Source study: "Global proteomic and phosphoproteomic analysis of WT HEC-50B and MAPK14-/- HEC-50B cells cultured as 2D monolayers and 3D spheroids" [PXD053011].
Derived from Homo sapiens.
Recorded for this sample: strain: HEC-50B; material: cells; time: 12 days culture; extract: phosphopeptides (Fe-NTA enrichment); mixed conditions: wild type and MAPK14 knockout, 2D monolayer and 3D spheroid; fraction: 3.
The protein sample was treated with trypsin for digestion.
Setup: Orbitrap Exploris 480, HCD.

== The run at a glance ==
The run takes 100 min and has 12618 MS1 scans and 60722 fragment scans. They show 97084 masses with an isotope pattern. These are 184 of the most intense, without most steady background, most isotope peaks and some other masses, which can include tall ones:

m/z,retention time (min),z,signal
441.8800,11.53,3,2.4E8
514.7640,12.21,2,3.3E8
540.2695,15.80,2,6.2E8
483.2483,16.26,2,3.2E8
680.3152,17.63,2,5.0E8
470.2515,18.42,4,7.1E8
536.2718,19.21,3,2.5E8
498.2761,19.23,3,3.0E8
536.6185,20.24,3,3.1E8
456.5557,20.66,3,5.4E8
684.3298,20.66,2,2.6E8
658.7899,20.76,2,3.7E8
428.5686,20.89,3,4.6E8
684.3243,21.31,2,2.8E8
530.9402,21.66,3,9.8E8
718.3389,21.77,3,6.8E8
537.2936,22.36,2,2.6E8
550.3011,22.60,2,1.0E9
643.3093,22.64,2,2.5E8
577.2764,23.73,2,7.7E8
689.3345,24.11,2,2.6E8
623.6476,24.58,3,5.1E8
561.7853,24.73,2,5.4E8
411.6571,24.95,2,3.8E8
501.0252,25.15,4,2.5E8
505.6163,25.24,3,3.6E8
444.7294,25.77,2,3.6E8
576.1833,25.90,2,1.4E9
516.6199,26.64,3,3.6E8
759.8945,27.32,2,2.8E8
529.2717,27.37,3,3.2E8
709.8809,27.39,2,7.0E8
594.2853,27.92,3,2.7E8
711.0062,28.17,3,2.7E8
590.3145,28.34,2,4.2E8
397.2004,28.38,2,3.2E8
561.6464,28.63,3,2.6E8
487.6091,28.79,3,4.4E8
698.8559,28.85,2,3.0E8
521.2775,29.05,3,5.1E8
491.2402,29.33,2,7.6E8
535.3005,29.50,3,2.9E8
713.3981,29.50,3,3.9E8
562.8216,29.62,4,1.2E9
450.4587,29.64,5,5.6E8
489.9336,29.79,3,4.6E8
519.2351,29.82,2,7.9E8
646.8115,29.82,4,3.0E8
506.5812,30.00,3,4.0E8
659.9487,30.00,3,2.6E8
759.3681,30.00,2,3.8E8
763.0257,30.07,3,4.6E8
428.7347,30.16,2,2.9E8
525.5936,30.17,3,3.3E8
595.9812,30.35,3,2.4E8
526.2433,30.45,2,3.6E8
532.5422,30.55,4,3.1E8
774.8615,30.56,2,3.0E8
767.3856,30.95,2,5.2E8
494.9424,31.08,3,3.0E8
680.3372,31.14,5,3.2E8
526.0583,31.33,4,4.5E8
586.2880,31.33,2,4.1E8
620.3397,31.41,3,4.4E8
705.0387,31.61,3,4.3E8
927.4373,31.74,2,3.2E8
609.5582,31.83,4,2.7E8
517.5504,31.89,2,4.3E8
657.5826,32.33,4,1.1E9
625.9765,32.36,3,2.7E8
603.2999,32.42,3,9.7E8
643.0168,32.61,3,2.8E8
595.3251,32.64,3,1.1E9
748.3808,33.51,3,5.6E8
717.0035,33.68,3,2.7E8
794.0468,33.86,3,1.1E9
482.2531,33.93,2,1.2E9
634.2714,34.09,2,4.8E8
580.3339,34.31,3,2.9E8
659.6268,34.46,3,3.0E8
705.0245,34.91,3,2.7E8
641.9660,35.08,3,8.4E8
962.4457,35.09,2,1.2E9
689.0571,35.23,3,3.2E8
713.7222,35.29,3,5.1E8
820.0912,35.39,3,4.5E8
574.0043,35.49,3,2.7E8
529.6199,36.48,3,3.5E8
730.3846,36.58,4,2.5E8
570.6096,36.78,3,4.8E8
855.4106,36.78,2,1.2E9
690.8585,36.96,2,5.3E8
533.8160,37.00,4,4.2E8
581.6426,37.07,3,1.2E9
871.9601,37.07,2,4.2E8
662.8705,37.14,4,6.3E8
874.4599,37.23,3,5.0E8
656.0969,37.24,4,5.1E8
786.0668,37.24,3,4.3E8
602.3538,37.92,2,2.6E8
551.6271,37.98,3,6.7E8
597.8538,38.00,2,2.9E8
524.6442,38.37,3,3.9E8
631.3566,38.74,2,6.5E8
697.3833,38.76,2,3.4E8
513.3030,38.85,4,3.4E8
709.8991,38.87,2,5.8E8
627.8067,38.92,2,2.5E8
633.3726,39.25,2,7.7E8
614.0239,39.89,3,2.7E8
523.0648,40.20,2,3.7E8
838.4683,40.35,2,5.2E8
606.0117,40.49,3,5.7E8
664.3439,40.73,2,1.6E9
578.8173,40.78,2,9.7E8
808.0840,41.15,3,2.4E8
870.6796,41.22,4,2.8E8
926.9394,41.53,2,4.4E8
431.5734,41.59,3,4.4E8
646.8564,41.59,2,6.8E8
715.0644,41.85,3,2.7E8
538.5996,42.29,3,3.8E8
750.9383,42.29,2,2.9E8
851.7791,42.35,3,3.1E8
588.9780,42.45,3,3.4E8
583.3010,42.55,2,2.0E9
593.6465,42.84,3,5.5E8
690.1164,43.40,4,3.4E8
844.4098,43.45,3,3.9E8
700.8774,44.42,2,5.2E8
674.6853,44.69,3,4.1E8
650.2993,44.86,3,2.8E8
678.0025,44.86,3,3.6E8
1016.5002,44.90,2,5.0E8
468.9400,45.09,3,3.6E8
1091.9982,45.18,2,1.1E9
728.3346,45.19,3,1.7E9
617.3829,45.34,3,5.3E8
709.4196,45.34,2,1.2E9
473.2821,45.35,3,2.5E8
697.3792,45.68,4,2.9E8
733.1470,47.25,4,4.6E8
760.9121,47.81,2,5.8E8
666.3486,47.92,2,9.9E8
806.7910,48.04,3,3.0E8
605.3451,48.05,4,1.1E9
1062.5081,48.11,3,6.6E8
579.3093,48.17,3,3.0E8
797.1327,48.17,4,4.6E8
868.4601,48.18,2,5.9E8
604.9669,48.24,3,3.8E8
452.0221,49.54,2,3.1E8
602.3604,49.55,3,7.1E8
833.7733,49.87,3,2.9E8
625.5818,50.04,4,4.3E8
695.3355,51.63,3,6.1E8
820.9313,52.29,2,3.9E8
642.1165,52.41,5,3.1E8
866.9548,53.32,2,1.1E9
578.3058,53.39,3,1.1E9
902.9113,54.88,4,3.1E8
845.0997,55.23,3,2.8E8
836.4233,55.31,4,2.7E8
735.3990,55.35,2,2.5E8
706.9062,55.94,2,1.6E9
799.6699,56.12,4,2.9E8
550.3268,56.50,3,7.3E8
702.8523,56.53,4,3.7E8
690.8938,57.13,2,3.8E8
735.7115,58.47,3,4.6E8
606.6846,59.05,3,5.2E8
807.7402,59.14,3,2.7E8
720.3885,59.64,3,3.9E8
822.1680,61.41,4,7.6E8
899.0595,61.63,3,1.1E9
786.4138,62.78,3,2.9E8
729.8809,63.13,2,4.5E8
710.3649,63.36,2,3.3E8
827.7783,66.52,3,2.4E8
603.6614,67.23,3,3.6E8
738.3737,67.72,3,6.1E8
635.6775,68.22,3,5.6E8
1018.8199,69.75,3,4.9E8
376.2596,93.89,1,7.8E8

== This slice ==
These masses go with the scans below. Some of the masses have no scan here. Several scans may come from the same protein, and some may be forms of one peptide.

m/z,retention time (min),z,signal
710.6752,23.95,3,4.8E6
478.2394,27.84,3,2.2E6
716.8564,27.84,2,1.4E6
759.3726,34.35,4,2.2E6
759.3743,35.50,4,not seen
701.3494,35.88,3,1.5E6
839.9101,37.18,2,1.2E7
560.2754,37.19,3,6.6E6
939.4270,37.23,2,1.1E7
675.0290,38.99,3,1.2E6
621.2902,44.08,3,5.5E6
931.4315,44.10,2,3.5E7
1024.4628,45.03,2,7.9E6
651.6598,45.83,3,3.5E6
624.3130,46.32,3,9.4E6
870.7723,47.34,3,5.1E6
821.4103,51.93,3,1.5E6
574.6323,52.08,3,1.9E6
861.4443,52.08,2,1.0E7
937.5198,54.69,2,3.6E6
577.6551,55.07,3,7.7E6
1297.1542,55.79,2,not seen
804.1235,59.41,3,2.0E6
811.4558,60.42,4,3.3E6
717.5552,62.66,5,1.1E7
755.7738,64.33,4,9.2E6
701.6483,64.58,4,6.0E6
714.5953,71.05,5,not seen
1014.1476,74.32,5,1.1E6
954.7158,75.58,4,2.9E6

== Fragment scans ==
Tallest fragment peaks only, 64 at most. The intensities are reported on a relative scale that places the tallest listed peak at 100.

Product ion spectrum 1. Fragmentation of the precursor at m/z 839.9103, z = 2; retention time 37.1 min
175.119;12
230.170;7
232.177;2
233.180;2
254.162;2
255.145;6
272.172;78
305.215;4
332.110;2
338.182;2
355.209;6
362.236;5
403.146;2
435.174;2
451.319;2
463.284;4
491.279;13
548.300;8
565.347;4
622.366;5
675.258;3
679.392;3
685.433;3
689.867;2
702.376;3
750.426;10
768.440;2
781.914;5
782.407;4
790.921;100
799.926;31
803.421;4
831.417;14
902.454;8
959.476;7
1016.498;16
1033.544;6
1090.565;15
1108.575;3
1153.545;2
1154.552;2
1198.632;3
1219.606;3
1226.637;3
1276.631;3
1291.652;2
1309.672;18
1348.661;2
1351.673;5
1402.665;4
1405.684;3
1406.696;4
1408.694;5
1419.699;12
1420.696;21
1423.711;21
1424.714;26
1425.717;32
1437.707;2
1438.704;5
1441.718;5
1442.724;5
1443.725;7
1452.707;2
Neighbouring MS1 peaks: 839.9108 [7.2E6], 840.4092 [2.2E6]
Fragment ions: 175.119 y1 +R, 272.172 y2 +P, 362.236 b1 +[+304.2071]-G, 491.279 b2 +E, 548.300 b3 +G, 702.376 b5 +PG, 831.417 b6 +E, 902.454 b7 +A, 959.476 b8 +G, 1016.498 b9 +G, 1226.637 b11 +PL, 254.162 y2-H2O, 255.145 y2-NH3, 355.209 y3-H3PO4, 435.174 y3-H2O, 565.347 y5-H3PO4, 622.366 y6-H3PO4, 679.392 y7-H3PO4, 750.426 y8-H3PO4, 1033.544 y11-H3PO4, 1090.565 y12-H3PO4, 1219.606 y13-H3PO4, 1309.672 b12-H3PO4, 463.284 a2, 803.421 a6, 1198.632 a11, 790.921 p-H3PO4++, 305.215 tag ion
Top hit: [+304.2071]-GEGPGEAGGPLT[+79.9663]PR
Est. probability: 99%
Competing matches: n/a
Source protein: ETS domain-containing transcription factor ERF (ERF, P50548)

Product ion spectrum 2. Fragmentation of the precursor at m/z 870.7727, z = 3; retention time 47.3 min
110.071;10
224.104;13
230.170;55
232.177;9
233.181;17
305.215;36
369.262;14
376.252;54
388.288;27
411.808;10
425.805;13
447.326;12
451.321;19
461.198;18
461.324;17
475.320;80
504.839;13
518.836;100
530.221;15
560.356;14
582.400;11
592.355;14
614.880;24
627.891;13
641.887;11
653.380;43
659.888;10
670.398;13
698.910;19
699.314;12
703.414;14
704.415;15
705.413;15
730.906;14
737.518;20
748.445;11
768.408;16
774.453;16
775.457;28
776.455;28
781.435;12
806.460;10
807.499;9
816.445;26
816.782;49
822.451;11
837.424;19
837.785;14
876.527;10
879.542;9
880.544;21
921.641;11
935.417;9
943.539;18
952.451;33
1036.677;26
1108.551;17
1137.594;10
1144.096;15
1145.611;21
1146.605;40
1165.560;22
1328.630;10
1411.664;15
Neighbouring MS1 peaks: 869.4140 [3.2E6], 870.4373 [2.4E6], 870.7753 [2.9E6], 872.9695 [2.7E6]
Fragment ions: 653.380 y3 +K[+304.2071]DS, 768.408 y4 +D, 737.518 b1 +[+304.2071]-K[+304.2071], 369.262 b1++, 425.805 b2++ +L, 921.641 b3 +A, 461.324 b3++, 518.836 b4++ +D, 592.355 b5++ +M[+15.9949], 730.906 b8++ +YGG, 837.424 y5-H3PO4, 952.451 y6-H3PO4, 1108.551 y8-H3PO4, 1165.560 y9-H3PO4, 1328.630 y10-H3PO4, 837.785 p-H3PO4+++, 305.215 tag ion
Top hit: [+304.2071]-K[+304.2071]LADM[+15.9949]YGGVDS[+79.9663]DK[+304.2071]DS with an M+1 precursor
Est. probability: 99%
Competing matches: n/a
Source protein: Cadherin-6 (CDH6, P55285)

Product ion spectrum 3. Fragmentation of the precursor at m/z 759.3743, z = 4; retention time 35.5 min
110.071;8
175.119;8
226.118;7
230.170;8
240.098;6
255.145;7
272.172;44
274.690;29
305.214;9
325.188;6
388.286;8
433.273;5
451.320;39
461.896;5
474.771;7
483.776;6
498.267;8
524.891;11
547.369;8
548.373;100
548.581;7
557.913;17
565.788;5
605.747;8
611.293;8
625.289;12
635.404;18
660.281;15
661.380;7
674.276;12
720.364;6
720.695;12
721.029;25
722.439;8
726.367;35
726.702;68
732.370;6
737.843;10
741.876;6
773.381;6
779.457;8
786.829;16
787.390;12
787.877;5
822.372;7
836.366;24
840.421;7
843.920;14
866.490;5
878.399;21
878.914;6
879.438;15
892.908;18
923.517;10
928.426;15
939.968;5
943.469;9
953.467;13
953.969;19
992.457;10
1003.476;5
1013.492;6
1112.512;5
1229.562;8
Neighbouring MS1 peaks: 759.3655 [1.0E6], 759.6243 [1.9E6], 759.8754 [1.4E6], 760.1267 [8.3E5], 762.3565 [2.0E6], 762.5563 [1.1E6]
Fragment ions: 451.320 y1 +K[+304.2071], 548.373 y2 +P, 274.690 y2++, 635.404 y3 +S, 722.439 y4 +S, 779.457 y5 +G, 866.490 y6 +S, 923.517 y7 +G, 433.273 b1 +[+304.2071]-Q, 605.747 b7++, 674.276 b8++ +H, 786.829 b10++ +PQ, 524.891 b10+++, 836.366 b11++ +V, 557.913 b11+++, 892.908 b12++ +L, 928.426 b13++ +A, 992.457 b14++ +Q, 878.399 b5-H3PO4, 1112.512 b7-H3PO4, 625.289 b8-H3PO4++, 737.843 b10-H3PO4++, 843.920 b12-H3PO4++, 879.438 b13-H3PO4++, 943.469 b14-H3PO4++, 226.118 int PQ, 325.188 int PQV, 110.071 imm(H), 305.214 tag ion
Top hit: [+304.2071]-QESC[+57.0215]S[+79.9663]PHHPQVLAQQGSGSSPK[+304.2071]
Est. probability: 80%
Competing matches: [+304.2071]-QES[+79.9663]C[+57.0215]SPHHPQVLAQQGSGSSPK[+304.2071], probability 20%
Source protein: Zinc finger protein 687 (ZNF687, Q8N1G0)

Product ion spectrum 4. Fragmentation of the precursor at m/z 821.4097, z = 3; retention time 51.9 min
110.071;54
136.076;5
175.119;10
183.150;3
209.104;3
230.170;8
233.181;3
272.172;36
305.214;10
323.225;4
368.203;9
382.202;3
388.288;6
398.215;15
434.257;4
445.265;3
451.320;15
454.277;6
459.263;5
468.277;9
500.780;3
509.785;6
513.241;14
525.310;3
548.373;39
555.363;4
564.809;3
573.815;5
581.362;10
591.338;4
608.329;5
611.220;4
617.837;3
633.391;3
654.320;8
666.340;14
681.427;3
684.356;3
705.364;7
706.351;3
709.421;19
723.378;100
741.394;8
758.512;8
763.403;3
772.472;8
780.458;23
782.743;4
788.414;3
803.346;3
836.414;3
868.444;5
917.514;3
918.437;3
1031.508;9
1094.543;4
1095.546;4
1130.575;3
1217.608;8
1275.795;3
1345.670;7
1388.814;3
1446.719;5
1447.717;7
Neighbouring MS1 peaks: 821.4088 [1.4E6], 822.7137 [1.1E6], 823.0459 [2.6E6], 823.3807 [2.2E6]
Fragment ions: 175.119 y1 +R, 272.172 y2 +P, 468.277 b1 +[+304.2071]-Y, 581.362 b2 +L, 709.421 b3 +Q, 780.458 b4 +A, 917.514 b5 +H, 459.263 b5++, 509.785 b6++ +T, 573.815 b7++ +Q, 454.277 y4-H3PO4, 591.338 y5-H3PO4, 868.444 y7-H3PO4, 1031.508 y8-H3PO4, 1130.575 y9-H3PO4, 1217.608 y10-H3PO4, 1345.670 y11-H3PO4, 1446.719 y12-H3PO4, 500.780 b6-H2O++, 564.809 b7-H2O++, 608.329 b8-H2O++, 681.427 a3, 788.414 p-H3PO4+++, 209.104 int AH, 110.071 imm(H), 136.076 imm(Y), 305.214 tag ion, 1447.717 y12-H3PO4 isotope
Top hit: [+304.2071]-YLQAHTQSVYNYHLS[+79.9663]PR with an M+1 precursor
Est. probability: 80%
Competing matches: n/a
Source protein: ETS domain-containing transcription factor ERF (ERF, P50548), if the peptide is right

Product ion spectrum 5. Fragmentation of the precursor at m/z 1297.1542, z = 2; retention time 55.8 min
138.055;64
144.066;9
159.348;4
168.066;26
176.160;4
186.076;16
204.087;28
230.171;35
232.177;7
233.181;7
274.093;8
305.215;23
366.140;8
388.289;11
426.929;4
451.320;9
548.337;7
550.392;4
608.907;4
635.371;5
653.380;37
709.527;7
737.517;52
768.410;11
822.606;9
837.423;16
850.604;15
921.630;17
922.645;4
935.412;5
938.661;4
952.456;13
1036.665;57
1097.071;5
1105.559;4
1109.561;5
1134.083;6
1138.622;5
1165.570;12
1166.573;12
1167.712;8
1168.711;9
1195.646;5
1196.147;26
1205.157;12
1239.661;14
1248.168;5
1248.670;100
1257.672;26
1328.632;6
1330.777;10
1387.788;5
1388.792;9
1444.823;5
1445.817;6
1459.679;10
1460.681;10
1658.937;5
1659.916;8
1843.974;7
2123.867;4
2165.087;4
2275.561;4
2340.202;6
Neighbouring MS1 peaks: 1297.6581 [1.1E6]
Fragment ions: 653.380 y3 +K[+304.2071]DS, 768.410 y4 +D, 935.412 y5 +S[+79.9663], 737.517 b1 +[+304.2071]-K[+304.2071], 850.604 b2 +L, 921.630 b3 +A, 1036.665 b4 +D, 1167.712 b5 +M, 1330.777 b6 +Y, 1387.788 b7 +G, 1444.823 b8 +G, 1658.937 b10 +VD, 635.371 y3-H2O, 837.423 y5-H3PO4, 952.456 y6-H3PO4, 1165.570 y9-H3PO4, 1328.632 y10-H3PO4, 1459.679 y11-H3PO4, 1195.646 b14-H3PO4++, 709.527 a1, 822.606 a2, 1248.168 p-H3PO4++, 305.215 tag ion, 1166.573 y9-H3PO4 isotope, 1168.711 b5 isotope, 1445.817 b8 isotope, 1460.681 y11-H3PO4 isotope
Top hit: [+304.2071]-K[+304.2071]LADMYGGVDS[+79.9663]DK[+304.2071]DS
Est. probability: 99%
Competing matches: n/a
Source protein: Cadherin-6 (CDH6, P55285)

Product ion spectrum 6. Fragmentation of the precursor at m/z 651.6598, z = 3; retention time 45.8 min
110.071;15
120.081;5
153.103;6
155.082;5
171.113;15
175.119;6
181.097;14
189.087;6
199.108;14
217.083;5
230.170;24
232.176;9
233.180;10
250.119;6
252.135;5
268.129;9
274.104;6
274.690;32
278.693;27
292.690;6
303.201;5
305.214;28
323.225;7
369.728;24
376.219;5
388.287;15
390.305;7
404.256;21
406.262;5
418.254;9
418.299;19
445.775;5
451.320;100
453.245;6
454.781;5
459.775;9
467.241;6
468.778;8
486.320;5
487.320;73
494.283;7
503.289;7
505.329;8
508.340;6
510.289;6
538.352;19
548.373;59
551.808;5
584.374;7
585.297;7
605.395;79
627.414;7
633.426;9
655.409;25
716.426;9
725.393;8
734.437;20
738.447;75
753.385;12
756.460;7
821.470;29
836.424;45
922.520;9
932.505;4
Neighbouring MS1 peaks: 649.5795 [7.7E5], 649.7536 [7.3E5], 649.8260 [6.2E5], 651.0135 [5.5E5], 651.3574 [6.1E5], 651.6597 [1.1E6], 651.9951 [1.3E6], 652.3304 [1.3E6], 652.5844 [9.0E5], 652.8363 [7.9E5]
Fragment ions: 451.320 y1 +K[+304.2071], 548.373 y2 +P, 274.690 y2++, 605.395 y3 +G, 303.201 y3++, 734.437 y4 +E, 821.470 y5 +S, 922.520 y6 +T, 510.289 y7++ +P, 418.299 b1 +[+304.2071]-L, 585.297 b2 +S[+79.9663], 753.385 b4 +PA, 716.426 y4-H2O, 453.245 y6-NH3++, 551.808 y8-H3PO4++, 487.320 b2-H3PO4, 584.374 b3-H3PO4, 655.409 b4-H3PO4, 836.424 b5-H3PO4, 390.305 a1, 725.393 a4, 155.082 int GP, 171.113 int PT-CO, 181.097 int PT-H2O, 189.087 int TS, 199.108 int PT, 217.083 int SE, 274.104 int SEG, 305.214 tag ion
Top hit: [+304.2071]-LS[+79.9663]PAT[+79.9663]PTSEGPK[+304.2071]
Est. probability: 99%
Competing matches: n/a
Source protein: Zinc finger protein 687 (ZNF687, Q8N1G0)

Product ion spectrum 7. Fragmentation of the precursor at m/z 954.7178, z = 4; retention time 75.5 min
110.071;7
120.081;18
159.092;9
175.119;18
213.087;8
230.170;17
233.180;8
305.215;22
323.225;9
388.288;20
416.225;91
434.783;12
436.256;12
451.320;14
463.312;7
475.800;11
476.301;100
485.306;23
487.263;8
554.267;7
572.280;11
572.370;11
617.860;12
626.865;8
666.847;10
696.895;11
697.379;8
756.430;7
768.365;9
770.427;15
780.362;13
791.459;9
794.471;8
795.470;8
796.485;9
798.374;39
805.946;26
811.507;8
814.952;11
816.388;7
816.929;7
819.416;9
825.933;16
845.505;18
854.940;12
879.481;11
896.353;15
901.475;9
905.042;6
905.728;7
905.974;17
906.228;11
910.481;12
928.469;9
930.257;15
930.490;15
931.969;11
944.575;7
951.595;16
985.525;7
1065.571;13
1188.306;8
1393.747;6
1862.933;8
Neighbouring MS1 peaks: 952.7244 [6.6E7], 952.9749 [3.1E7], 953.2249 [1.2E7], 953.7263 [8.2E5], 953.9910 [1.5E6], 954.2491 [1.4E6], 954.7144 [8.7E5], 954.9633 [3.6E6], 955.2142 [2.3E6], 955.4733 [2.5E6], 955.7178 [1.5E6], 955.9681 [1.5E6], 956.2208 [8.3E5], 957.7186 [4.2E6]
Fragment ions: 175.119 y1 +R, 416.225 y4 +PGS, 896.353 y8, 436.256 b1 +[+304.2071]-M, 434.783 b2++ +K[+304.2071], 666.847 b6++, 819.416 b9++ +TGF, 854.940 b10++ +A, 928.469 b11++ +F, 572.280 y6-H3PO4, 798.374 y8-H3PO4, 1393.747 y10-H3PO4, 697.379 y10-H3PO4++, 825.933 y12-H3PO4++, 1862.933 y14-H3PO4, 931.969 y14-H3PO4++, 951.595 b3-H3PO4, 476.301 b3-H3PO4++, 617.860 b6-H3PO4++, 696.895 b8-H3PO4++, 770.427 b9-H3PO4++, 805.946 b10-H3PO4++, 879.481 b11-H3PO4++, 985.525 b13-H3PO4++, 213.087 int PD, 1065.571 int PDWAYK[+304.2071], 120.081 imm(F), 159.092 imm(W), 305.215 tag ion
Top hit: [+304.2071]-MK[+304.2071]T[+79.9663]PADTGFAFPDWAYK[+304.2071]PESS[+79.9663]PGSR
Est. probability: 85%
Competing matches: [+304.2071]-MK[+304.2071]T[+79.9663]PADTGFAFPDWAYK[+304.2071]PES[+79.9663]SPGSR, probability 15%
Source protein: ETS domain-containing transcription factor ERF (ERF, P50548)

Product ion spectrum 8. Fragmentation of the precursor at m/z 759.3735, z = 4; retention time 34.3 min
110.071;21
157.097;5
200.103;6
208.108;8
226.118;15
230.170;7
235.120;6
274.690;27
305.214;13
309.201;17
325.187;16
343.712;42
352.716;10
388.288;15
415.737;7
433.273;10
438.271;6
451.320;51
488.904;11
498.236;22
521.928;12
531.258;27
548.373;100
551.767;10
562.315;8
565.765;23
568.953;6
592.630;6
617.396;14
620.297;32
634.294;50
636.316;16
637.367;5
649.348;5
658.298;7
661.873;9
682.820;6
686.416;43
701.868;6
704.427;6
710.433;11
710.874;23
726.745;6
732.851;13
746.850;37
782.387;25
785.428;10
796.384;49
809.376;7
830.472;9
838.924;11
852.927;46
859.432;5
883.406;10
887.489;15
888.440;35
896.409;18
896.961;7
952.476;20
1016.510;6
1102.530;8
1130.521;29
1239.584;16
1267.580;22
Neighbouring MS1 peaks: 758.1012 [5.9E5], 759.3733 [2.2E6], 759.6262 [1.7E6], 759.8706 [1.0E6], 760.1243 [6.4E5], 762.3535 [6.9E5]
Fragment ions: 451.320 y1 +K[+304.2071], 548.373 y2 +P, 274.690 y2++, 859.432 y5 +GSS[+79.9663], 433.273 b1 +[+304.2071]-Q, 562.315 b2 +E, 649.348 b3 +S, 809.376 b4 +C[+57.0215], 896.409 b5 +S, 1130.521 b7 +PH, 565.765 b7++, 1267.580 b8 +H, 634.294 b8++, 682.820 b9++ +P, 746.850 b10++ +Q, 498.236 b10+++, 796.384 b11++ +V, 531.258 b11+++, 852.927 b12++ +L, 568.953 b12+++, 888.440 b13++ +A, 592.630 b13+++, 952.476 b14++ +Q, 1016.510 b15++ +Q, 617.396 y3-H3PO4, 309.201 y3-H3PO4++, 704.427 y4-H3PO4, 352.716 y4-H3PO4++, 1102.530 a7, 1239.584 a8, 200.103 int AQ, 226.118 int PQ, 235.120 int PH, 325.187 int PQV, 438.271 int PQVL, 637.367 int PQVLAQ, 110.071 imm(H), 305.214 tag ion
Top hit: [+304.2071]-QESC[+57.0215]SPHHPQVLAQQGSGSS[+79.9663]PK[+304.2071]
Est. probability: 99%
Competing matches: n/a
Source protein: Zinc finger protein 687 (ZNF687, Q8N1G0)

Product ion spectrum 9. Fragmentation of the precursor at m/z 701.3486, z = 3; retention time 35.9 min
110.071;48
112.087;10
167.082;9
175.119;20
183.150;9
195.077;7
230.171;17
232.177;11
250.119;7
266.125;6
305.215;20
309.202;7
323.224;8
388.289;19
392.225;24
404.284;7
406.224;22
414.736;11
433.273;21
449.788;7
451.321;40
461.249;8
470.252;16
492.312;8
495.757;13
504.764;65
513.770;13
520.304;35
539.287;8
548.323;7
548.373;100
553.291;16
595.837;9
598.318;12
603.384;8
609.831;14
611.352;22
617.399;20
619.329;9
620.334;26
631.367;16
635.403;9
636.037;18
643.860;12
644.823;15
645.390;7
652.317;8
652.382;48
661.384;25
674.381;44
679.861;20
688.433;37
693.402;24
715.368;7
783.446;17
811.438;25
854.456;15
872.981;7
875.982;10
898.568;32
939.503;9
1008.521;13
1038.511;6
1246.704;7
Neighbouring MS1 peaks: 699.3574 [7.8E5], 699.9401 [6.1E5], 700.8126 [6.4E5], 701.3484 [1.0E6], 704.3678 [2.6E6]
Fragment ions: 451.321 y1 +K[+304.2071], 548.373 y2 +P, 715.368 y3 +S[+79.9663], 433.273 b1 +[+304.2071]-Q, 520.304 b2 +S, 674.381 b4 +PG, 811.438 b5 +H, 406.224 b5++, 939.503 b6 +Q, 470.252 b6++, 617.399 y3-H3PO4, 309.202 y3-H3PO4++, 688.433 y4-H3PO4, 898.568 y6-H3PO4, 449.788 y6-H3PO4++, 461.249 b6-H2O++, 1008.521 b7-H3PO4, 504.764 b7-H3PO4++, 553.291 b8-H3PO4++, 609.831 b9-H3PO4++, 492.312 a2, 783.446 a5, 266.125 int HQ, 110.071 imm(H), 305.215 tag ion
Top hit: [+304.2071]-QSPGHQS[+79.9663]PLAS[+79.9663]PK[+304.2071]
Est. probability: 99%
Competing matches: n/a
Source protein: Zinc finger protein 687 (ZNF687, Q8N1G0)

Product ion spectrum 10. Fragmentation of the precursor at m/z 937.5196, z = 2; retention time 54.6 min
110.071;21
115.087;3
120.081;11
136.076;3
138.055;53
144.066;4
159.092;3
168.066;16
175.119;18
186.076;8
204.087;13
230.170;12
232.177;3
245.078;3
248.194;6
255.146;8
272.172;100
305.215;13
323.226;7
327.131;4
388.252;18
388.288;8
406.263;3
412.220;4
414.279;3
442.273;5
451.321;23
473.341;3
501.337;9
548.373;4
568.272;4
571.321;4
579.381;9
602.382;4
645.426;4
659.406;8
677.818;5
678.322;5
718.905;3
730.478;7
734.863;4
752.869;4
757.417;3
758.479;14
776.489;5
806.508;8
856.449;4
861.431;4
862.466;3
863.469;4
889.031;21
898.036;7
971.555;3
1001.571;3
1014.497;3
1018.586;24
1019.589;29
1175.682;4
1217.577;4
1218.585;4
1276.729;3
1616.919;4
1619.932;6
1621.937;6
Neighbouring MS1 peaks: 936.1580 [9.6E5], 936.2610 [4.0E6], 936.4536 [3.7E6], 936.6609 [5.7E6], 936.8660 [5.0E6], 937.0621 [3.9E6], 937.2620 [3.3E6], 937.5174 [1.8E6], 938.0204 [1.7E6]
Fragment ions: 451.321 y1 +K[+304.2071], 579.381 y2 +Q, 806.508 y4 +NI, 1018.586 y6 +PD, 406.263 b1 +[+304.2071]-T, 856.449 b5, 501.337 b2-H2O, 602.382 b3-H3PO4, 659.406 b4-H3PO4, 758.479 b5-H3PO4, 305.215 tag ion, 1019.589 y6 isotope
Top hit: [+304.2071]-TIT[+79.9663]GVPDNIQK[+304.2071]
Est. probability: 65%
Competing matches: [+304.2071]-T[+79.9663]ITGVPDNIQK[+304.2071], probability 35%
Source protein: Isoform 2 of NHS-like protein 1 (NHSL1, Q5SYE7-2)

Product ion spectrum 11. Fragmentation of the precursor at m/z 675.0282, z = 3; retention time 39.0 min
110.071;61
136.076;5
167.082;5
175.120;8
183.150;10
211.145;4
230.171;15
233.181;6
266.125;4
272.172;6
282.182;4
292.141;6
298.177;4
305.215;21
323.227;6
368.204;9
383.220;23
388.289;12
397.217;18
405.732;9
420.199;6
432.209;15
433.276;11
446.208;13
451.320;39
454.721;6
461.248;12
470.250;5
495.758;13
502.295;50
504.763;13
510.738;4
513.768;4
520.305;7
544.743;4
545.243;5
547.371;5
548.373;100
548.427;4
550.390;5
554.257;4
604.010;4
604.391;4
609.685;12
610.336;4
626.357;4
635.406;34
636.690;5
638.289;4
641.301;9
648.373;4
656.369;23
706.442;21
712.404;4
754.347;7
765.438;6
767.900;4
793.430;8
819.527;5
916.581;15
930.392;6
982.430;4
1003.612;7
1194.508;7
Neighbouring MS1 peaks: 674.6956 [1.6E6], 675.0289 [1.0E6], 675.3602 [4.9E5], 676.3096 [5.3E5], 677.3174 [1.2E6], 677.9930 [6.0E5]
Fragment ions: 451.320 y1 +K[+304.2071], 548.373 y2 +P, 635.406 y3 +S, 706.442 y4 +A, 819.527 y5 +L, 916.581 y6 +P, 1003.612 y7 +S, 433.276 b1 +[+304.2071]-Q, 754.347 b4 +S[+79.9663]PG, 446.208 b5++ +H, 626.357 y9-NH3++, 502.295 b2-H3PO4, 656.369 b4-H3PO4, 793.430 b5-H3PO4, 397.217 b5-H3PO4++, 461.248 b6-H3PO4++, 504.763 b7-H3PO4++, 544.743 b7-H2O++, 545.243 b7-NH3++, 183.150 int PL-CO, 211.145 int PL, 266.125 int HQ, 282.182 int PLA, 292.141 int PGH, 298.177 int SPL, 420.199 int PGHQ, 110.071 imm(H), 305.215 tag ion
Top hit: [+304.2071]-QS[+79.9663]PGHQSPLASPK[+304.2071] with an M+1 precursor
Est. probability: 99%
Competing matches: n/a
Source protein: Zinc finger protein 687 (ZNF687, Q8N1G0)

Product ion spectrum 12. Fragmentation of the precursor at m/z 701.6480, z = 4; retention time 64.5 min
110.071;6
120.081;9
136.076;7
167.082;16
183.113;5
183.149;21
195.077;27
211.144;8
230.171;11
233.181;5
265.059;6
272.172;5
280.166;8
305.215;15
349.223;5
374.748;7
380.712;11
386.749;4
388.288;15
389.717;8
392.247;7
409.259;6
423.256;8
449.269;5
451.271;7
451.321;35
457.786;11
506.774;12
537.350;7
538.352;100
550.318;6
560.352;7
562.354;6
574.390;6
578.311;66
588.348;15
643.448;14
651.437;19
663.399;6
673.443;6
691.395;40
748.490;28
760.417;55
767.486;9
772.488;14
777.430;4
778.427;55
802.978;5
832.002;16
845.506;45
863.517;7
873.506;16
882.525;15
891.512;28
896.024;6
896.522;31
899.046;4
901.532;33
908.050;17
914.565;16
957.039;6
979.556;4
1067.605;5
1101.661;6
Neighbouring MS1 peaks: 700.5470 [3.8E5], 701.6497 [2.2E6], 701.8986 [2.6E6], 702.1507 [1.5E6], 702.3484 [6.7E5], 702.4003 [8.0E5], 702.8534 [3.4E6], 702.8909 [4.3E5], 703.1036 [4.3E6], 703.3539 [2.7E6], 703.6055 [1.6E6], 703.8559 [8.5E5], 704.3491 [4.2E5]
Fragment ions: 451.321 y1 +K[+304.2071], 538.352 y2 +S, 651.437 y3 +I, 748.490 y4 +P, 374.748 y4++, 506.774 y6++ +PS[+79.9663], 957.039 y11++, 392.247 b1 +[+304.2071]-S, 449.269 b2 +G, 578.311 b3 +E, 691.395 b4 +I, 778.427 b5 +S, 891.512 b6 +L, 767.486 b9++ +PIK[+304.2071], 832.002 b10++ +E, 896.522 b11++ +E, 409.259 y5-H3PO4++, 914.565 y6-H3PO4, 457.786 y6-H3PO4++, 802.978 y9-H3PO4++, 908.050 y11-H3PO4++, 760.417 b5-H2O, 873.506 b6-H2O, 979.556 b13-H3PO4++, 550.318 a3, 663.399 a4, 863.517 a6, 183.149 int LP-CO, 211.144 int LP, 265.059 int PS[+79.9663], 562.354 int K[+304.2071]E, 643.448 int PIK[+304.2071], 772.488 int PIK[+304.2071]E, 901.532 int PIK[+304.2071]EE, 305.215 tag ion
Top hit: [+304.2071]-SGEISLPIK[+304.2071]EEPS[+79.9663]PISK[+304.2071]
Est. probability: 99%
Competing matches: n/a
Source protein: Myocardin-related transcription factor B (MRTFB, Q9ULH7)

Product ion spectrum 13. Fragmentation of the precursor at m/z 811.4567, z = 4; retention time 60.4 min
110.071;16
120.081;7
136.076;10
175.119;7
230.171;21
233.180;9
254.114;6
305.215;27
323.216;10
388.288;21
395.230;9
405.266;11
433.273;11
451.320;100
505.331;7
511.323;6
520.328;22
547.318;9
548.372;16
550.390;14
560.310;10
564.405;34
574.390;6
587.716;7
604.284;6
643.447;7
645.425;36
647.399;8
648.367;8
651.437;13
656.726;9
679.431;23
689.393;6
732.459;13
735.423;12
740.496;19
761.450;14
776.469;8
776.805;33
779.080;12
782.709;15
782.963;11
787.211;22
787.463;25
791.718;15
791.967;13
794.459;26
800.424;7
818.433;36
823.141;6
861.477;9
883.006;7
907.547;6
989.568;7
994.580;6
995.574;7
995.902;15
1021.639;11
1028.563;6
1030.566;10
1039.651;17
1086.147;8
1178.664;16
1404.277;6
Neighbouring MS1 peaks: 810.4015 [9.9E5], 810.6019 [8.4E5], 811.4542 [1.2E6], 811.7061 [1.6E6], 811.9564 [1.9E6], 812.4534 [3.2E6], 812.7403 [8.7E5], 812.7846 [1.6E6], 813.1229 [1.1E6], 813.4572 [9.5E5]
Fragment ions: 451.320 y1 +K[+304.2071], 564.405 y2 +L, 679.431 y3 +D, 794.459 y4 +D, 907.547 y5 +L, 994.580 y6 +S, 1178.664 y8 +PS, 776.469 y16+++, 433.273 b1 +[+304.2071]-Q, 547.318 b2 +N, 648.367 b3 +T, 818.433 b5-H3PO4, 395.230 int PLPS, 305.215 tag ion
Top hit: [+304.2071]-QNTST[+79.9663]PVRK[+304.2071]PGPLPSSLDDLK[+304.2071]
Est. probability: 55%
Competing matches: [+304.2071]-QNTS[+79.9663]TPVRK[+304.2071]PGPLPSSLDDLK[+304.2071], probability 40%
Source protein: Myocardin-related transcription factor B (MRTFB, Q9ULH7)

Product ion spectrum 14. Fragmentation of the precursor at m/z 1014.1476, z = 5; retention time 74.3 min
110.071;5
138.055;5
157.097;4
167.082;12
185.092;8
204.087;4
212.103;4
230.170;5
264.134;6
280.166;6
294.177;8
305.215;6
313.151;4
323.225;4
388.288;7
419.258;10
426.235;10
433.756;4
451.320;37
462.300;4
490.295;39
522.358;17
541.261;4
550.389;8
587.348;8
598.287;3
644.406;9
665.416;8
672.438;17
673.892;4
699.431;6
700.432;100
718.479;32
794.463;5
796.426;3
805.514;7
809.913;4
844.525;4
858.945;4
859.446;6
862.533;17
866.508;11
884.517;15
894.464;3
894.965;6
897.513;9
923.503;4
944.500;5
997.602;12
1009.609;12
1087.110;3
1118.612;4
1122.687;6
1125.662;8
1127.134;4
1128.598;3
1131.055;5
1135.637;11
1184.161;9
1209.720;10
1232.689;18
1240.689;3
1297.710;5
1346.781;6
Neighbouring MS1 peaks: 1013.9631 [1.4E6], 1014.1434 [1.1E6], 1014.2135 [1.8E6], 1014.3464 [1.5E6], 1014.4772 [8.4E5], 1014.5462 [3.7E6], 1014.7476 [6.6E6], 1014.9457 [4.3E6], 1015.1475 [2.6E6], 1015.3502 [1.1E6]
Fragment ions: 451.320 y1 +K[+304.2071], 522.358 y2 +A, 718.479 y4 +PV, 805.514 y5 +S, 862.533 y6 +G, 1009.609 y7 +F, 1122.687 y8 +L, 1209.720 y9 +S, 1346.781 y10 +H, 673.892 y10++, 1087.110 y17++, 1135.637 y18++ +P, 1184.161 y19++ +P, 1232.689 y20++ +P, 419.258 b1 +[+304.2071]-N, 490.295 b2 +A, 587.348 b3 +P, 700.432 b4 +L, 884.517 b6 +PS, 997.602 b7 +L, 1125.662 b8 +Q, 844.525 y6-H2O, 866.508 b6-H2O, 462.300 a2, 672.438 a4, 157.097 int PS-CO, 167.082 int PS-H2O, 185.092 int PS, 212.103 int PN, 313.151 int PNT, 426.235 int PSLQ, 644.406 int PNK[+304.2071], 110.071 imm(H), 305.215 tag ion
Top hit: [+304.2071]-NAPLPSLQNGPNTPNK[+304.2071]PSS[+79.9663]PPPPQQFVVQHSLFGSPVAK[+304.2071]
Est. probability: 60%
Competing matches: [+304.2071]-NAPLPSLQNGPNT[+79.9663]PNK[+304.2071]PSSPPPPQQFVVQHSLFGSPVAK[+304.2071], probability 25%; [+304.2071]-NAPLPSLQNGPNTPNK[+304.2071]PS[+79.9663]SPPPPQQFVVQHSLFGSPVAK[+304.2071], probability 10%
Source protein: Myocardin-related transcription factor B (MRTFB, Q9ULH7)

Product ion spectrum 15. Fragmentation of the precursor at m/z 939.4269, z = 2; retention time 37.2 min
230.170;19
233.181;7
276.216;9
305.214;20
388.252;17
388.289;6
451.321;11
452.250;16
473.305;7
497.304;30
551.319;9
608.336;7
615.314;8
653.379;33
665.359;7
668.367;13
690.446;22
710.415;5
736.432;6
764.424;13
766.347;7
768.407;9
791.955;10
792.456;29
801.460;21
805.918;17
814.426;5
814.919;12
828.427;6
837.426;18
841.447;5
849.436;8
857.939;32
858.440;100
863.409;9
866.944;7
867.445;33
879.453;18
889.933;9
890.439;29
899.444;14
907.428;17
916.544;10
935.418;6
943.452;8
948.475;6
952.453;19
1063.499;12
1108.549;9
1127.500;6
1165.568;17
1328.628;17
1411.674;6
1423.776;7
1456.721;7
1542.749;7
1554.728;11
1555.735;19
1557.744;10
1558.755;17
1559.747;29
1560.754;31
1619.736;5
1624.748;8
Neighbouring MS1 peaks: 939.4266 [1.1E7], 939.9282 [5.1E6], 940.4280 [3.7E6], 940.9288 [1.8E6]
Compared with scan 5, this peptide measures about 715.45 Da lighter. Recurring here: scan 5's y3 and y4. Moved by the same mass: scan 5's b5 to 452.250 (b1 here), b6 to 615.314 (b2 here).
Fragment ions: 653.379 y3 +K[+304.2071]DS, 768.407 y4 +D, 452.250 b1 +[+304.2071]-M[+15.9949], 615.314 b2 +Y, 828.427 b5 +GGV, 943.452 b6 +D, 837.426 y5-H3PO4, 952.453 y6-H3PO4, 1108.549 y8-H3PO4, 1165.568 y9-H3PO4, 1328.628 y10-H3PO4, 551.319 b2-CH4SO, 608.336 b3-CH4SO, 665.359 b4-CH4SO, 764.424 b5-CH4SO, 879.453 b6-CH4SO, 1127.500 b8-H3PO4, 890.439 p-H3PO4++, 907.428 p-CH4SO++, 305.214 tag ion
Top hit: [+304.2071]-M[+15.9949]YGGVDS[+79.9663]DK[+304.2071]DS
Est. probability: 99%
Competing matches: n/a
Source protein: Cadherin-6 (CDH6, P55285)

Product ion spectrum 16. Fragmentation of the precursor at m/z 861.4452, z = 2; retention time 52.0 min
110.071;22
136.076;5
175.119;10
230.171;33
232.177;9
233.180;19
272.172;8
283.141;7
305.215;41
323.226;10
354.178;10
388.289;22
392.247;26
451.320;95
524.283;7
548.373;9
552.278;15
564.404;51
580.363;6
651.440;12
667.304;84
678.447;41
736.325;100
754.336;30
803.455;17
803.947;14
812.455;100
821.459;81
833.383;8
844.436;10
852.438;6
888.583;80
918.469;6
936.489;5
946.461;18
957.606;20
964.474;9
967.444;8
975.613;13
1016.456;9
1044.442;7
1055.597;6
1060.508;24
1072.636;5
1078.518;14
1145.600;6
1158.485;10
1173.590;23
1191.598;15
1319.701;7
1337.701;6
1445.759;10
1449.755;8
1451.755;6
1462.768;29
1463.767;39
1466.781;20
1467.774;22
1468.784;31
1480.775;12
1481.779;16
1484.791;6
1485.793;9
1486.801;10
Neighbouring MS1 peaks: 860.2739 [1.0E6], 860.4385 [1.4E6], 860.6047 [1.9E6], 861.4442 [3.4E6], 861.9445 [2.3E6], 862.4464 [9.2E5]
Fragment ions: 451.320 y1 +K[+304.2071], 564.404 y2 +L, 678.447 y3 +N, 888.583 y5 +PL, 392.247 b1 +[+304.2071]-S, 552.278 b2 +C[+57.0215], 667.304 b3 +D, 1044.442 b6 +S[+79.9663]PL, 1158.485 b7 +N, 957.606 y6-H3PO4, 1072.636 y7-H3PO4, 736.325 b4-H3PO4, 833.383 b5-H3PO4, 946.461 b6-H3PO4, 1060.508 b7-H3PO4, 1173.590 b8-H3PO4, 524.283 a2, 812.455 p-H3PO4++, 852.438 p-H2O++, 305.215 tag ion
Top hit: [+304.2071]-SC[+57.0215]DS[+79.9663]PLNLK[+304.2071]
Est. probability: 99%
Competing matches: n/a
Source protein: Zinc finger protein 687 (ZNF687, Q8N1G0)

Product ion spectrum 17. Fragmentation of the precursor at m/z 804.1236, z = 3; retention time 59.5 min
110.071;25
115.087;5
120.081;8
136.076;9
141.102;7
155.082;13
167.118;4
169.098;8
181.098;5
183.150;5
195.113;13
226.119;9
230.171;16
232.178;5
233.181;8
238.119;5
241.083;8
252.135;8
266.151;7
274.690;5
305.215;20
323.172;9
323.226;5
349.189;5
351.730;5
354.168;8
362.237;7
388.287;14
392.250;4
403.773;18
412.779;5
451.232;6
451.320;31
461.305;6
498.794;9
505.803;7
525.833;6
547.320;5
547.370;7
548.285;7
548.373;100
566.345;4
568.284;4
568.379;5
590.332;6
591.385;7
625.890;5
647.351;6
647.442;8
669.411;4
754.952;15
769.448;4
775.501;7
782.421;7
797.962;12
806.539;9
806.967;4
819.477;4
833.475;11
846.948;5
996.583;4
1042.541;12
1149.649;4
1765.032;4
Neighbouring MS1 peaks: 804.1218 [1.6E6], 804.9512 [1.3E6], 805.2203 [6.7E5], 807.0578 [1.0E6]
Fragment ions: 451.320 y1 +K[+304.2071], 548.373 y2 +P, 274.690 y2++, 647.442 y3 +V, 775.501 y5 +GA, 1149.649 y9, 846.948 b10++, 806.539 b2-H3PO4, 403.773 b2-H3PO4++, 525.833 b4-H3PO4++, 625.890 b6-H3PO4++, 669.411 b7-H3PO4++, 769.448 b9-H3PO4++, 797.962 b10-H3PO4++, 833.475 b11-H3PO4++, 120.081 imm(F), 305.215 tag ion
Top hit: [+304.2071]-K[+304.2071]S[+79.9663]PFLSSAEGAVPK[+304.2071]
Est. probability: 95%
Competing matches: n/a
Source protein: Ankyrin repeat domain-containing protein 11 (ANKRD11, Q6UB99)

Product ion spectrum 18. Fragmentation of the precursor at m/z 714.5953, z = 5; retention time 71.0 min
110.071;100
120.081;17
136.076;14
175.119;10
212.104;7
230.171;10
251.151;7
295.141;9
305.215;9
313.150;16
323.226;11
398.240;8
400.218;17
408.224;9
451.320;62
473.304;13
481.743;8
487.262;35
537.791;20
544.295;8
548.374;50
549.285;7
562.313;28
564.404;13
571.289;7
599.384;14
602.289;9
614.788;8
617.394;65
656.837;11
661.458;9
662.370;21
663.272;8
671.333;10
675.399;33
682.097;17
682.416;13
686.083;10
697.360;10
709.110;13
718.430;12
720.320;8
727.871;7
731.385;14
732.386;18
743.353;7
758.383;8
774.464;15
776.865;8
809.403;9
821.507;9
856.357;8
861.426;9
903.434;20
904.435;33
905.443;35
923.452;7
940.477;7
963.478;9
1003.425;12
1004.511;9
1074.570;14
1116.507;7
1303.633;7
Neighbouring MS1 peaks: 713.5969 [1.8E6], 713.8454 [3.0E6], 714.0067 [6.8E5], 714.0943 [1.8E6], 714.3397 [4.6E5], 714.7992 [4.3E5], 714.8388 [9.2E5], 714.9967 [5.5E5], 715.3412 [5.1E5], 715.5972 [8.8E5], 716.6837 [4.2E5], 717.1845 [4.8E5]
Fragment ions: 451.320 y1 +K[+304.2071], 564.404 y2 +I, 821.507 y4 +EQ, 562.313 b2 +[+304.2071]-EQ, 675.399 b3 +L, 774.464 b4 +V, 1074.570 b7 +DQG, 544.295 b2-H2O, 697.360 int K[+304.2071]S[+79.9663]P, 110.071 imm(H), 120.081 imm(F), 305.215 tag ion
Top hit: [+304.2071]-EQLVDQGIMPPLK[+304.2071]S[+79.9663]PAAFHEQIK[+304.2071]
Est. probability: 90%
Competing matches: n/a
Source protein: Myocardin-related transcription factor B (MRTFB, Q9ULH7)

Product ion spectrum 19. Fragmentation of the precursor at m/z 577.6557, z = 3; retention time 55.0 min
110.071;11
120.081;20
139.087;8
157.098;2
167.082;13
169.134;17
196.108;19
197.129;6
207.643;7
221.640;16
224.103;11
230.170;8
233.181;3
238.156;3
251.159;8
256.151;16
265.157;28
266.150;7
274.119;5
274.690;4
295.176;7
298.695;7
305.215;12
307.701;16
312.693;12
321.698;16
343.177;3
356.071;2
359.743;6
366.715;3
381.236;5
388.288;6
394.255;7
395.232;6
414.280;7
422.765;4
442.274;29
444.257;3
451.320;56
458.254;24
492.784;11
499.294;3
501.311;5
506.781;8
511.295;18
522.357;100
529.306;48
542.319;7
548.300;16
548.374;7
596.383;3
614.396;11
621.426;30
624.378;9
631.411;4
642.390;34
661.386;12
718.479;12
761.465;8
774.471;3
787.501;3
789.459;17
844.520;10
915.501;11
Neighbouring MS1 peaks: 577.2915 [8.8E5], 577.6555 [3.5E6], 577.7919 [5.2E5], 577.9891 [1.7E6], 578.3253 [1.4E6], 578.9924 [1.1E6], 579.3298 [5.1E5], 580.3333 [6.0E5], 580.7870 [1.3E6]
Fragment ions: 451.320 y1 +K[+304.2071], 522.357 y2 +A, 621.426 y3 +V, 718.479 y4 +P, 359.743 y4++, 442.274 b1 +[+304.2071]-H, 221.640 b1++, 529.306 b2 +S, 265.157 b2++, 642.390 b3 +L, 321.698 b3++, 789.459 b4 +F, 395.232 b4++, 787.501 y5-H3PO4, 394.255 y5-H3PO4++, 844.520 y6-H3PO4, 422.765 y6-H3PO4++, 511.295 b2-H2O, 256.151 b2-H2O++, 624.378 b3-H2O, 312.693 b3-H2O++, 915.501 b6-H3PO4, 458.254 b6-H3PO4++, 506.781 b7-H3PO4++, 414.280 a1, 501.311 a2, 614.396 a3, 761.465 a4, 169.134 int PV-CO, 197.129 int PV, 110.071 imm(H), 120.081 imm(F), 305.215 tag ion
Top hit: [+304.2071]-HSLFGS[+79.9663]PVAK[+304.2071]
Est. probability: 99%
Competing matches: n/a
Source protein: Myocardin-related transcription factor B (MRTFB, Q9ULH7)

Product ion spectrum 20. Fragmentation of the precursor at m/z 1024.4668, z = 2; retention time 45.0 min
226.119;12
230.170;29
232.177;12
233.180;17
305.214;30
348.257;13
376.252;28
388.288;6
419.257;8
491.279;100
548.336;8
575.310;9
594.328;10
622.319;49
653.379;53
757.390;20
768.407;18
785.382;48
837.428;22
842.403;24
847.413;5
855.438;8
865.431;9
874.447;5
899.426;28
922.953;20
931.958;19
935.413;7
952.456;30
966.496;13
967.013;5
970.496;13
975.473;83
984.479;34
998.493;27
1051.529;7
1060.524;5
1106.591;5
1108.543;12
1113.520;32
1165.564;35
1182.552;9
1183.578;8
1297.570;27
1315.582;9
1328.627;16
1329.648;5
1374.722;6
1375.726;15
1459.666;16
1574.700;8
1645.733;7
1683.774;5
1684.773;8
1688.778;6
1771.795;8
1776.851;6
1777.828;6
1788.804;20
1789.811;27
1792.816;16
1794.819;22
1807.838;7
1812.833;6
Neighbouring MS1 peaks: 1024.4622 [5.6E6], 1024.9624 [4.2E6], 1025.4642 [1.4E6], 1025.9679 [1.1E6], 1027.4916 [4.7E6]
Relative to scan 5, this peptide measures about 545.37 Da lighter. Recurring here: that scan's y3, y4 and y5. Moved by the same mass: scan 5's b3 to 376.252 (b1 here), b4 to 491.279 (b2 here), b7 to 842.403 (b5 here).
Fragment ions: 653.379 y3 +K[+304.2071]DS, 768.407 y4 +D, 935.413 y5 +S[+79.9663], 376.252 b1 +[+304.2071]-A, 491.279 b2 +D, 622.319 b3 +M, 785.382 b4 +Y, 842.403 b5 +G, 899.426 b6 +G, 998.493 b7 +V, 1113.520 b8 +D, 837.428 y5-H3PO4, 952.456 y6-H3PO4, 1051.529 y7-H3PO4, 1108.543 y8-H3PO4, 1165.564 y9-H3PO4, 1328.627 y10-H3PO4, 1459.666 y11-H3PO4, 1574.700 y12-H3PO4, 1182.552 b9-H3PO4, 1297.570 b10-H3PO4, 922.953 b12-H3PO4++, 348.257 a1, 594.328 a3, 757.390 a4, 970.496 a7, 975.473 p-H3PO4++, 548.336 int DK[+304.2071], 305.214 tag ion
Top hit: [+304.2071]-ADMYGGVDS[+79.9663]DK[+304.2071]DS
Est. probability: 99%
Competing matches: n/a
Source protein: Cadherin-6 (CDH6, P55285)

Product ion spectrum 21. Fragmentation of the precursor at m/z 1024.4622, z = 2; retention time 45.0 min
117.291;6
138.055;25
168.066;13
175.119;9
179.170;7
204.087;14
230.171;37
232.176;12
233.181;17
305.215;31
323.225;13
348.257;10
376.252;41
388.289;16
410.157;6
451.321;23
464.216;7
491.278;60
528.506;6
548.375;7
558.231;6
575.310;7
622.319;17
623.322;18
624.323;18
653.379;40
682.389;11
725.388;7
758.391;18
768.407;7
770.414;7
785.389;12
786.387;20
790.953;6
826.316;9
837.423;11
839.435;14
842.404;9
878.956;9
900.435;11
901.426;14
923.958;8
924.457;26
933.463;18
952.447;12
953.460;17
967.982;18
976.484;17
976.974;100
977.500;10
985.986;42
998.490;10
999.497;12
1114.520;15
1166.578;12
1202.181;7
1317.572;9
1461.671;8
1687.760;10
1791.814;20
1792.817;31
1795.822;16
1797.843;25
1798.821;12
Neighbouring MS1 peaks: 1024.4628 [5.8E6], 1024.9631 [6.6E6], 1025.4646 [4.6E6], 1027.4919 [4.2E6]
The same precursor as scan 20 and at about the same time. Recurring here: that scan's b1, b2, b3, b4, b5, b7, y3 and y4.
Fragment ions: 653.379 y3 +K[+304.2071]DS, 768.407 y4 +D, 376.252 b1 +[+304.2071]-A, 491.278 b2 +D, 622.319 b3 +M, 785.389 b4 +Y, 842.404 b5 +G, 998.490 b7 +GV, 837.423 y5-H3PO4, 952.447 y6-H3PO4, 348.257 a1, 305.215 tag ion, 999.497 b7 isotope
Top hit: [+304.2071]-ADMYGGVDS[+79.9663]DK[+304.2071]DS
Est. probability: 99%
Competing matches: n/a
Source protein: Cadherin-6 (CDH6, P55285)

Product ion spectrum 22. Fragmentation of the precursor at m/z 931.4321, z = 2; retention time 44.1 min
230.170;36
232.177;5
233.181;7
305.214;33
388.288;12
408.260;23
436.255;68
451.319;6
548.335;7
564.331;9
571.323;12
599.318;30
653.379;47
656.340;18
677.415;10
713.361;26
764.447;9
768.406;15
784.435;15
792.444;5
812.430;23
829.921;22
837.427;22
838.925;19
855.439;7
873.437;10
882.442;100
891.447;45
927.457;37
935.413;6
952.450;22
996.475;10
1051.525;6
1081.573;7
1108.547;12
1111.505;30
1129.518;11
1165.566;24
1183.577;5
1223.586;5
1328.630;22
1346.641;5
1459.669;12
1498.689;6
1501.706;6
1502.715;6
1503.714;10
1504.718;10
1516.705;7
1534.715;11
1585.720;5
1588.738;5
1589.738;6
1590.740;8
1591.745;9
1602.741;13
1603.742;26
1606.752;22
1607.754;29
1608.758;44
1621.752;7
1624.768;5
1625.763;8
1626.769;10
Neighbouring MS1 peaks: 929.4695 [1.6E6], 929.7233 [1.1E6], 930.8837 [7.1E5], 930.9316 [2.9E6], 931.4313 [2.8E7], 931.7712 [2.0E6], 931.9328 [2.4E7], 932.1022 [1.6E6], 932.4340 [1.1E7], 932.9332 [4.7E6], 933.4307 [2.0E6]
Against scan 15, the neutral mass is about 15.99 Da lighter. Recurring here: scan 15's y3 and y4. Shifted by that mass: that scan's b1 to 436.255, b2 to 599.318, b5 to 812.430, b6 to 927.457.
Fragment ions: 653.379 y3 +K[+304.2071]DS, 768.406 y4 +D, 935.413 y5 +S[+79.9663], 436.255 b1 +[+304.2071]-M, 599.318 b2 +Y, 656.340 b3 +G, 713.361 b4 +G, 812.430 b5 +V, 927.457 b6 +D, 837.427 y5-H3PO4, 952.450 y6-H3PO4, 1051.525 y7-H3PO4, 1108.547 y8-H3PO4, 1165.566 y9-H3PO4, 1328.630 y10-H3PO4, 996.475 b7-H3PO4, 1111.505 b8-H3PO4, 1624.768 b9-NH3, 829.921 b10-H3PO4++, 408.260 a1, 571.323 a2, 784.435 a5, 882.442 p-H3PO4++, 548.335 int DK[+304.2071], 305.214 tag ion, 1625.763 b9-NH3 isotope, 1626.769 b9-NH3 2nd isotope
Top hit: [+304.2071]-MYGGVDS[+79.9663]DK[+304.2071]DS
Est. probability: 99%
Competing matches: n/a
Source protein: Cadherin-6 (CDH6, P55285)

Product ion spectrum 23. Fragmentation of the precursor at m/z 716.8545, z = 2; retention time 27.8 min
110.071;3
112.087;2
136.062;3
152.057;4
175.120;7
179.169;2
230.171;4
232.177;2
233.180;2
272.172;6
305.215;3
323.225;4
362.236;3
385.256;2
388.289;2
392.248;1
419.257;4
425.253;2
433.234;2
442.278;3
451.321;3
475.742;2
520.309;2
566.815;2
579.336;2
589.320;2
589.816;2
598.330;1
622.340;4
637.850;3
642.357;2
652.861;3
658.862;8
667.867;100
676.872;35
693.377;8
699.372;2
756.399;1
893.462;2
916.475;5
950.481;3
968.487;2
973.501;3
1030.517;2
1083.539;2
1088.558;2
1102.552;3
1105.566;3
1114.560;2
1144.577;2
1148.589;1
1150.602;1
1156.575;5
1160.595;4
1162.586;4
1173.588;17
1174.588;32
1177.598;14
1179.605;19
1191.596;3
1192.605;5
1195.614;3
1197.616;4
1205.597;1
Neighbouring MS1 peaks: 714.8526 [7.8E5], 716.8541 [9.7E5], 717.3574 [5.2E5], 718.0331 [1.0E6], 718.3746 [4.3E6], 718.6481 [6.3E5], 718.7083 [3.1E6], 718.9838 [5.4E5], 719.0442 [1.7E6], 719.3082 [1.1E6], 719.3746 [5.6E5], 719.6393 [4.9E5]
Fragment ions: 175.120 y1 +R, 385.256 y3 +PL, 442.278 y4 +G, 579.336 y5 +H, 693.377 y7 +GG, 362.236 b1 +[+304.2071]-G, 419.257 b2 +G, 425.253 y4-NH3, 916.475 y10-H3PO4, 973.501 y11-H3PO4, 642.357 b5-H3PO4, 699.372 b6-H3PO4, 756.399 b7-H3PO4, 893.462 b8-H3PO4, 950.481 b9-H3PO4, 475.742 b9-H3PO4++, 667.867 p-H3PO4++, 110.071 imm(H), 112.087 imm(R-NH3), 305.215 tag ion
Top hit: [+304.2071]-GGPGS[+79.9663]GGHGPLR
Est. probability: 99%
Competing matches: n/a
Source protein: Zinc finger protein 687 (ZNF687, Q8N1G0)

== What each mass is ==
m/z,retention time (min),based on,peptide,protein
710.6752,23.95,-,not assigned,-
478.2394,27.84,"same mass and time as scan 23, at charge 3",[+304.2071]-GGPGS[+79.9663]GGHGPLR,ZNF687
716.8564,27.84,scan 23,[+304.2071]-GGPGS[+79.9663]GGHGPLR,ZNF687
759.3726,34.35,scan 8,[+304.2071]-QESC[+57.0215]SPHHPQVLAQQGSGSS[+79.9663]PK[+304.2071],ZNF687
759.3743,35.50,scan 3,[+304.2071]-QESC[+57.0215]S[+79.9663]PHHPQVLAQQGSGSSPK[+304.2071] (site uncertain),ZNF687
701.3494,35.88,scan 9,[+304.2071]-QSPGHQS[+79.9663]PLAS[+79.9663]PK[+304.2071],ZNF687
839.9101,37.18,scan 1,[+304.2071]-GEGPGEAGGPLT[+79.9663]PR,ERF
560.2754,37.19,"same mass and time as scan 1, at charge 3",[+304.2071]-GEGPGEAGGPLT[+79.9663]PR,ERF
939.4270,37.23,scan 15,[+304.2071]-M[+15.9949]YGGVDS[+79.9663]DK[+304.2071]DS,CDH6
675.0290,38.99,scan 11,[+304.2071]-QS[+79.9663]PGHQSPLASPK[+304.2071] with an M+1 precursor,ZNF687
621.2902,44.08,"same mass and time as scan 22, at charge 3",[+304.2071]-MYGGVDS[+79.9663]DK[+304.2071]DS,CDH6
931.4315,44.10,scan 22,[+304.2071]-MYGGVDS[+79.9663]DK[+304.2071]DS,CDH6
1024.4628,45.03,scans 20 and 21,[+304.2071]-ADMYGGVDS[+79.9663]DK[+304.2071]DS,CDH6
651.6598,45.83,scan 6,[+304.2071]-LS[+79.9663]PAT[+79.9663]PTSEGPK[+304.2071],ZNF687
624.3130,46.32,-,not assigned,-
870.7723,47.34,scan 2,[+304.2071]-K[+304.2071]LADM[+15.9949]YGGVDS[+79.9663]DK[+304.2071]DS with an M+1 precursor,CDH6
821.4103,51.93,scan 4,[+304.2071]-YLQAHTQSVYNYHLS[+79.9663]PR with an M+1 precursor (uncertain),"ERF, if the peptide is right"
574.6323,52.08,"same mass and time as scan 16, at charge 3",[+304.2071]-SC[+57.0215]DS[+79.9663]PLNLK[+304.2071],ZNF687
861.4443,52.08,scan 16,[+304.2071]-SC[+57.0215]DS[+79.9663]PLNLK[+304.2071],ZNF687
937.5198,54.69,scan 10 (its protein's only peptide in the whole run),[+304.2071]-TIT[+79.9663]GVPDNIQK[+304.2071] (site uncertain),NHSL1 (rests on one peptide)
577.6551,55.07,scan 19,[+304.2071]-HSLFGS[+79.9663]PVAK[+304.2071],MRTFB
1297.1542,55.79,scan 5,[+304.2071]-K[+304.2071]LADMYGGVDS[+79.9663]DK[+304.2071]DS,CDH6
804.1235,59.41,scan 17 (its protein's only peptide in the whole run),[+304.2071]-K[+304.2071]S[+79.9663]PFLSSAEGAVPK[+304.2071],ANKRD11 (rests on one peptide)
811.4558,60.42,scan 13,[+304.2071]-QNTST[+79.9663]PVRK[+304.2071]PGPLPSSLDDLK[+304.2071] (site uncertain),MRTFB
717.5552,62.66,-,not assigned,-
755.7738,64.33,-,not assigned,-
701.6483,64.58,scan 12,[+304.2071]-SGEISLPIK[+304.2071]EEPS[+79.9663]PISK[+304.2071],MRTFB
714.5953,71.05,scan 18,[+304.2071]-EQLVDQGIMPPLK[+304.2071]S[+79.9663]PAAFHEQIK[+304.2071],MRTFB
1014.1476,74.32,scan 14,[+304.2071]-NAPLPSLQNGPNTPNK[+304.2071]PSS[+79.9663]PPPPQQFVVQHSLFGSPVAK[+304.2071] (site uncertain),MRTFB
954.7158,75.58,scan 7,[+304.2071]-MK[+304.2071]T[+79.9663]PADTGFAFPDWAYK[+304.2071]PESS[+79.9663]PGSR (site uncertain),ERF

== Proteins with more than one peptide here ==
- Scans 1 and 7: 2 peptides of ETS domain-containing transcription factor ERF (ERF, P50548). These scans cover residues 1-25 and 515-528 of its 548 residues. Scan 4 may belong here too.
- Scans 2, 5, 15, 20, 21 and 22: 3 peptides of Cadherin-6 (CDH6, P55285). These scans cover residues 776-790 of its 790 residues.
- Scans 3, 6, 8, 9, 11, 16 and 23: 5 peptides of Zinc finger protein 687 (ZNF687, Q8N1G0). These scans cover residues 223-244, 265-277, 373-384, 1102-1113 and 1208-1216 of its 1237 residues.
- Scans 12, 13, 14, 18 and 19: 5 peptides of Myocardin-related transcription factor B (MRTFB, Q9ULH7). These scans cover residues 53-75, 373-393, 829-867 and 909-925 of its 1088 residues.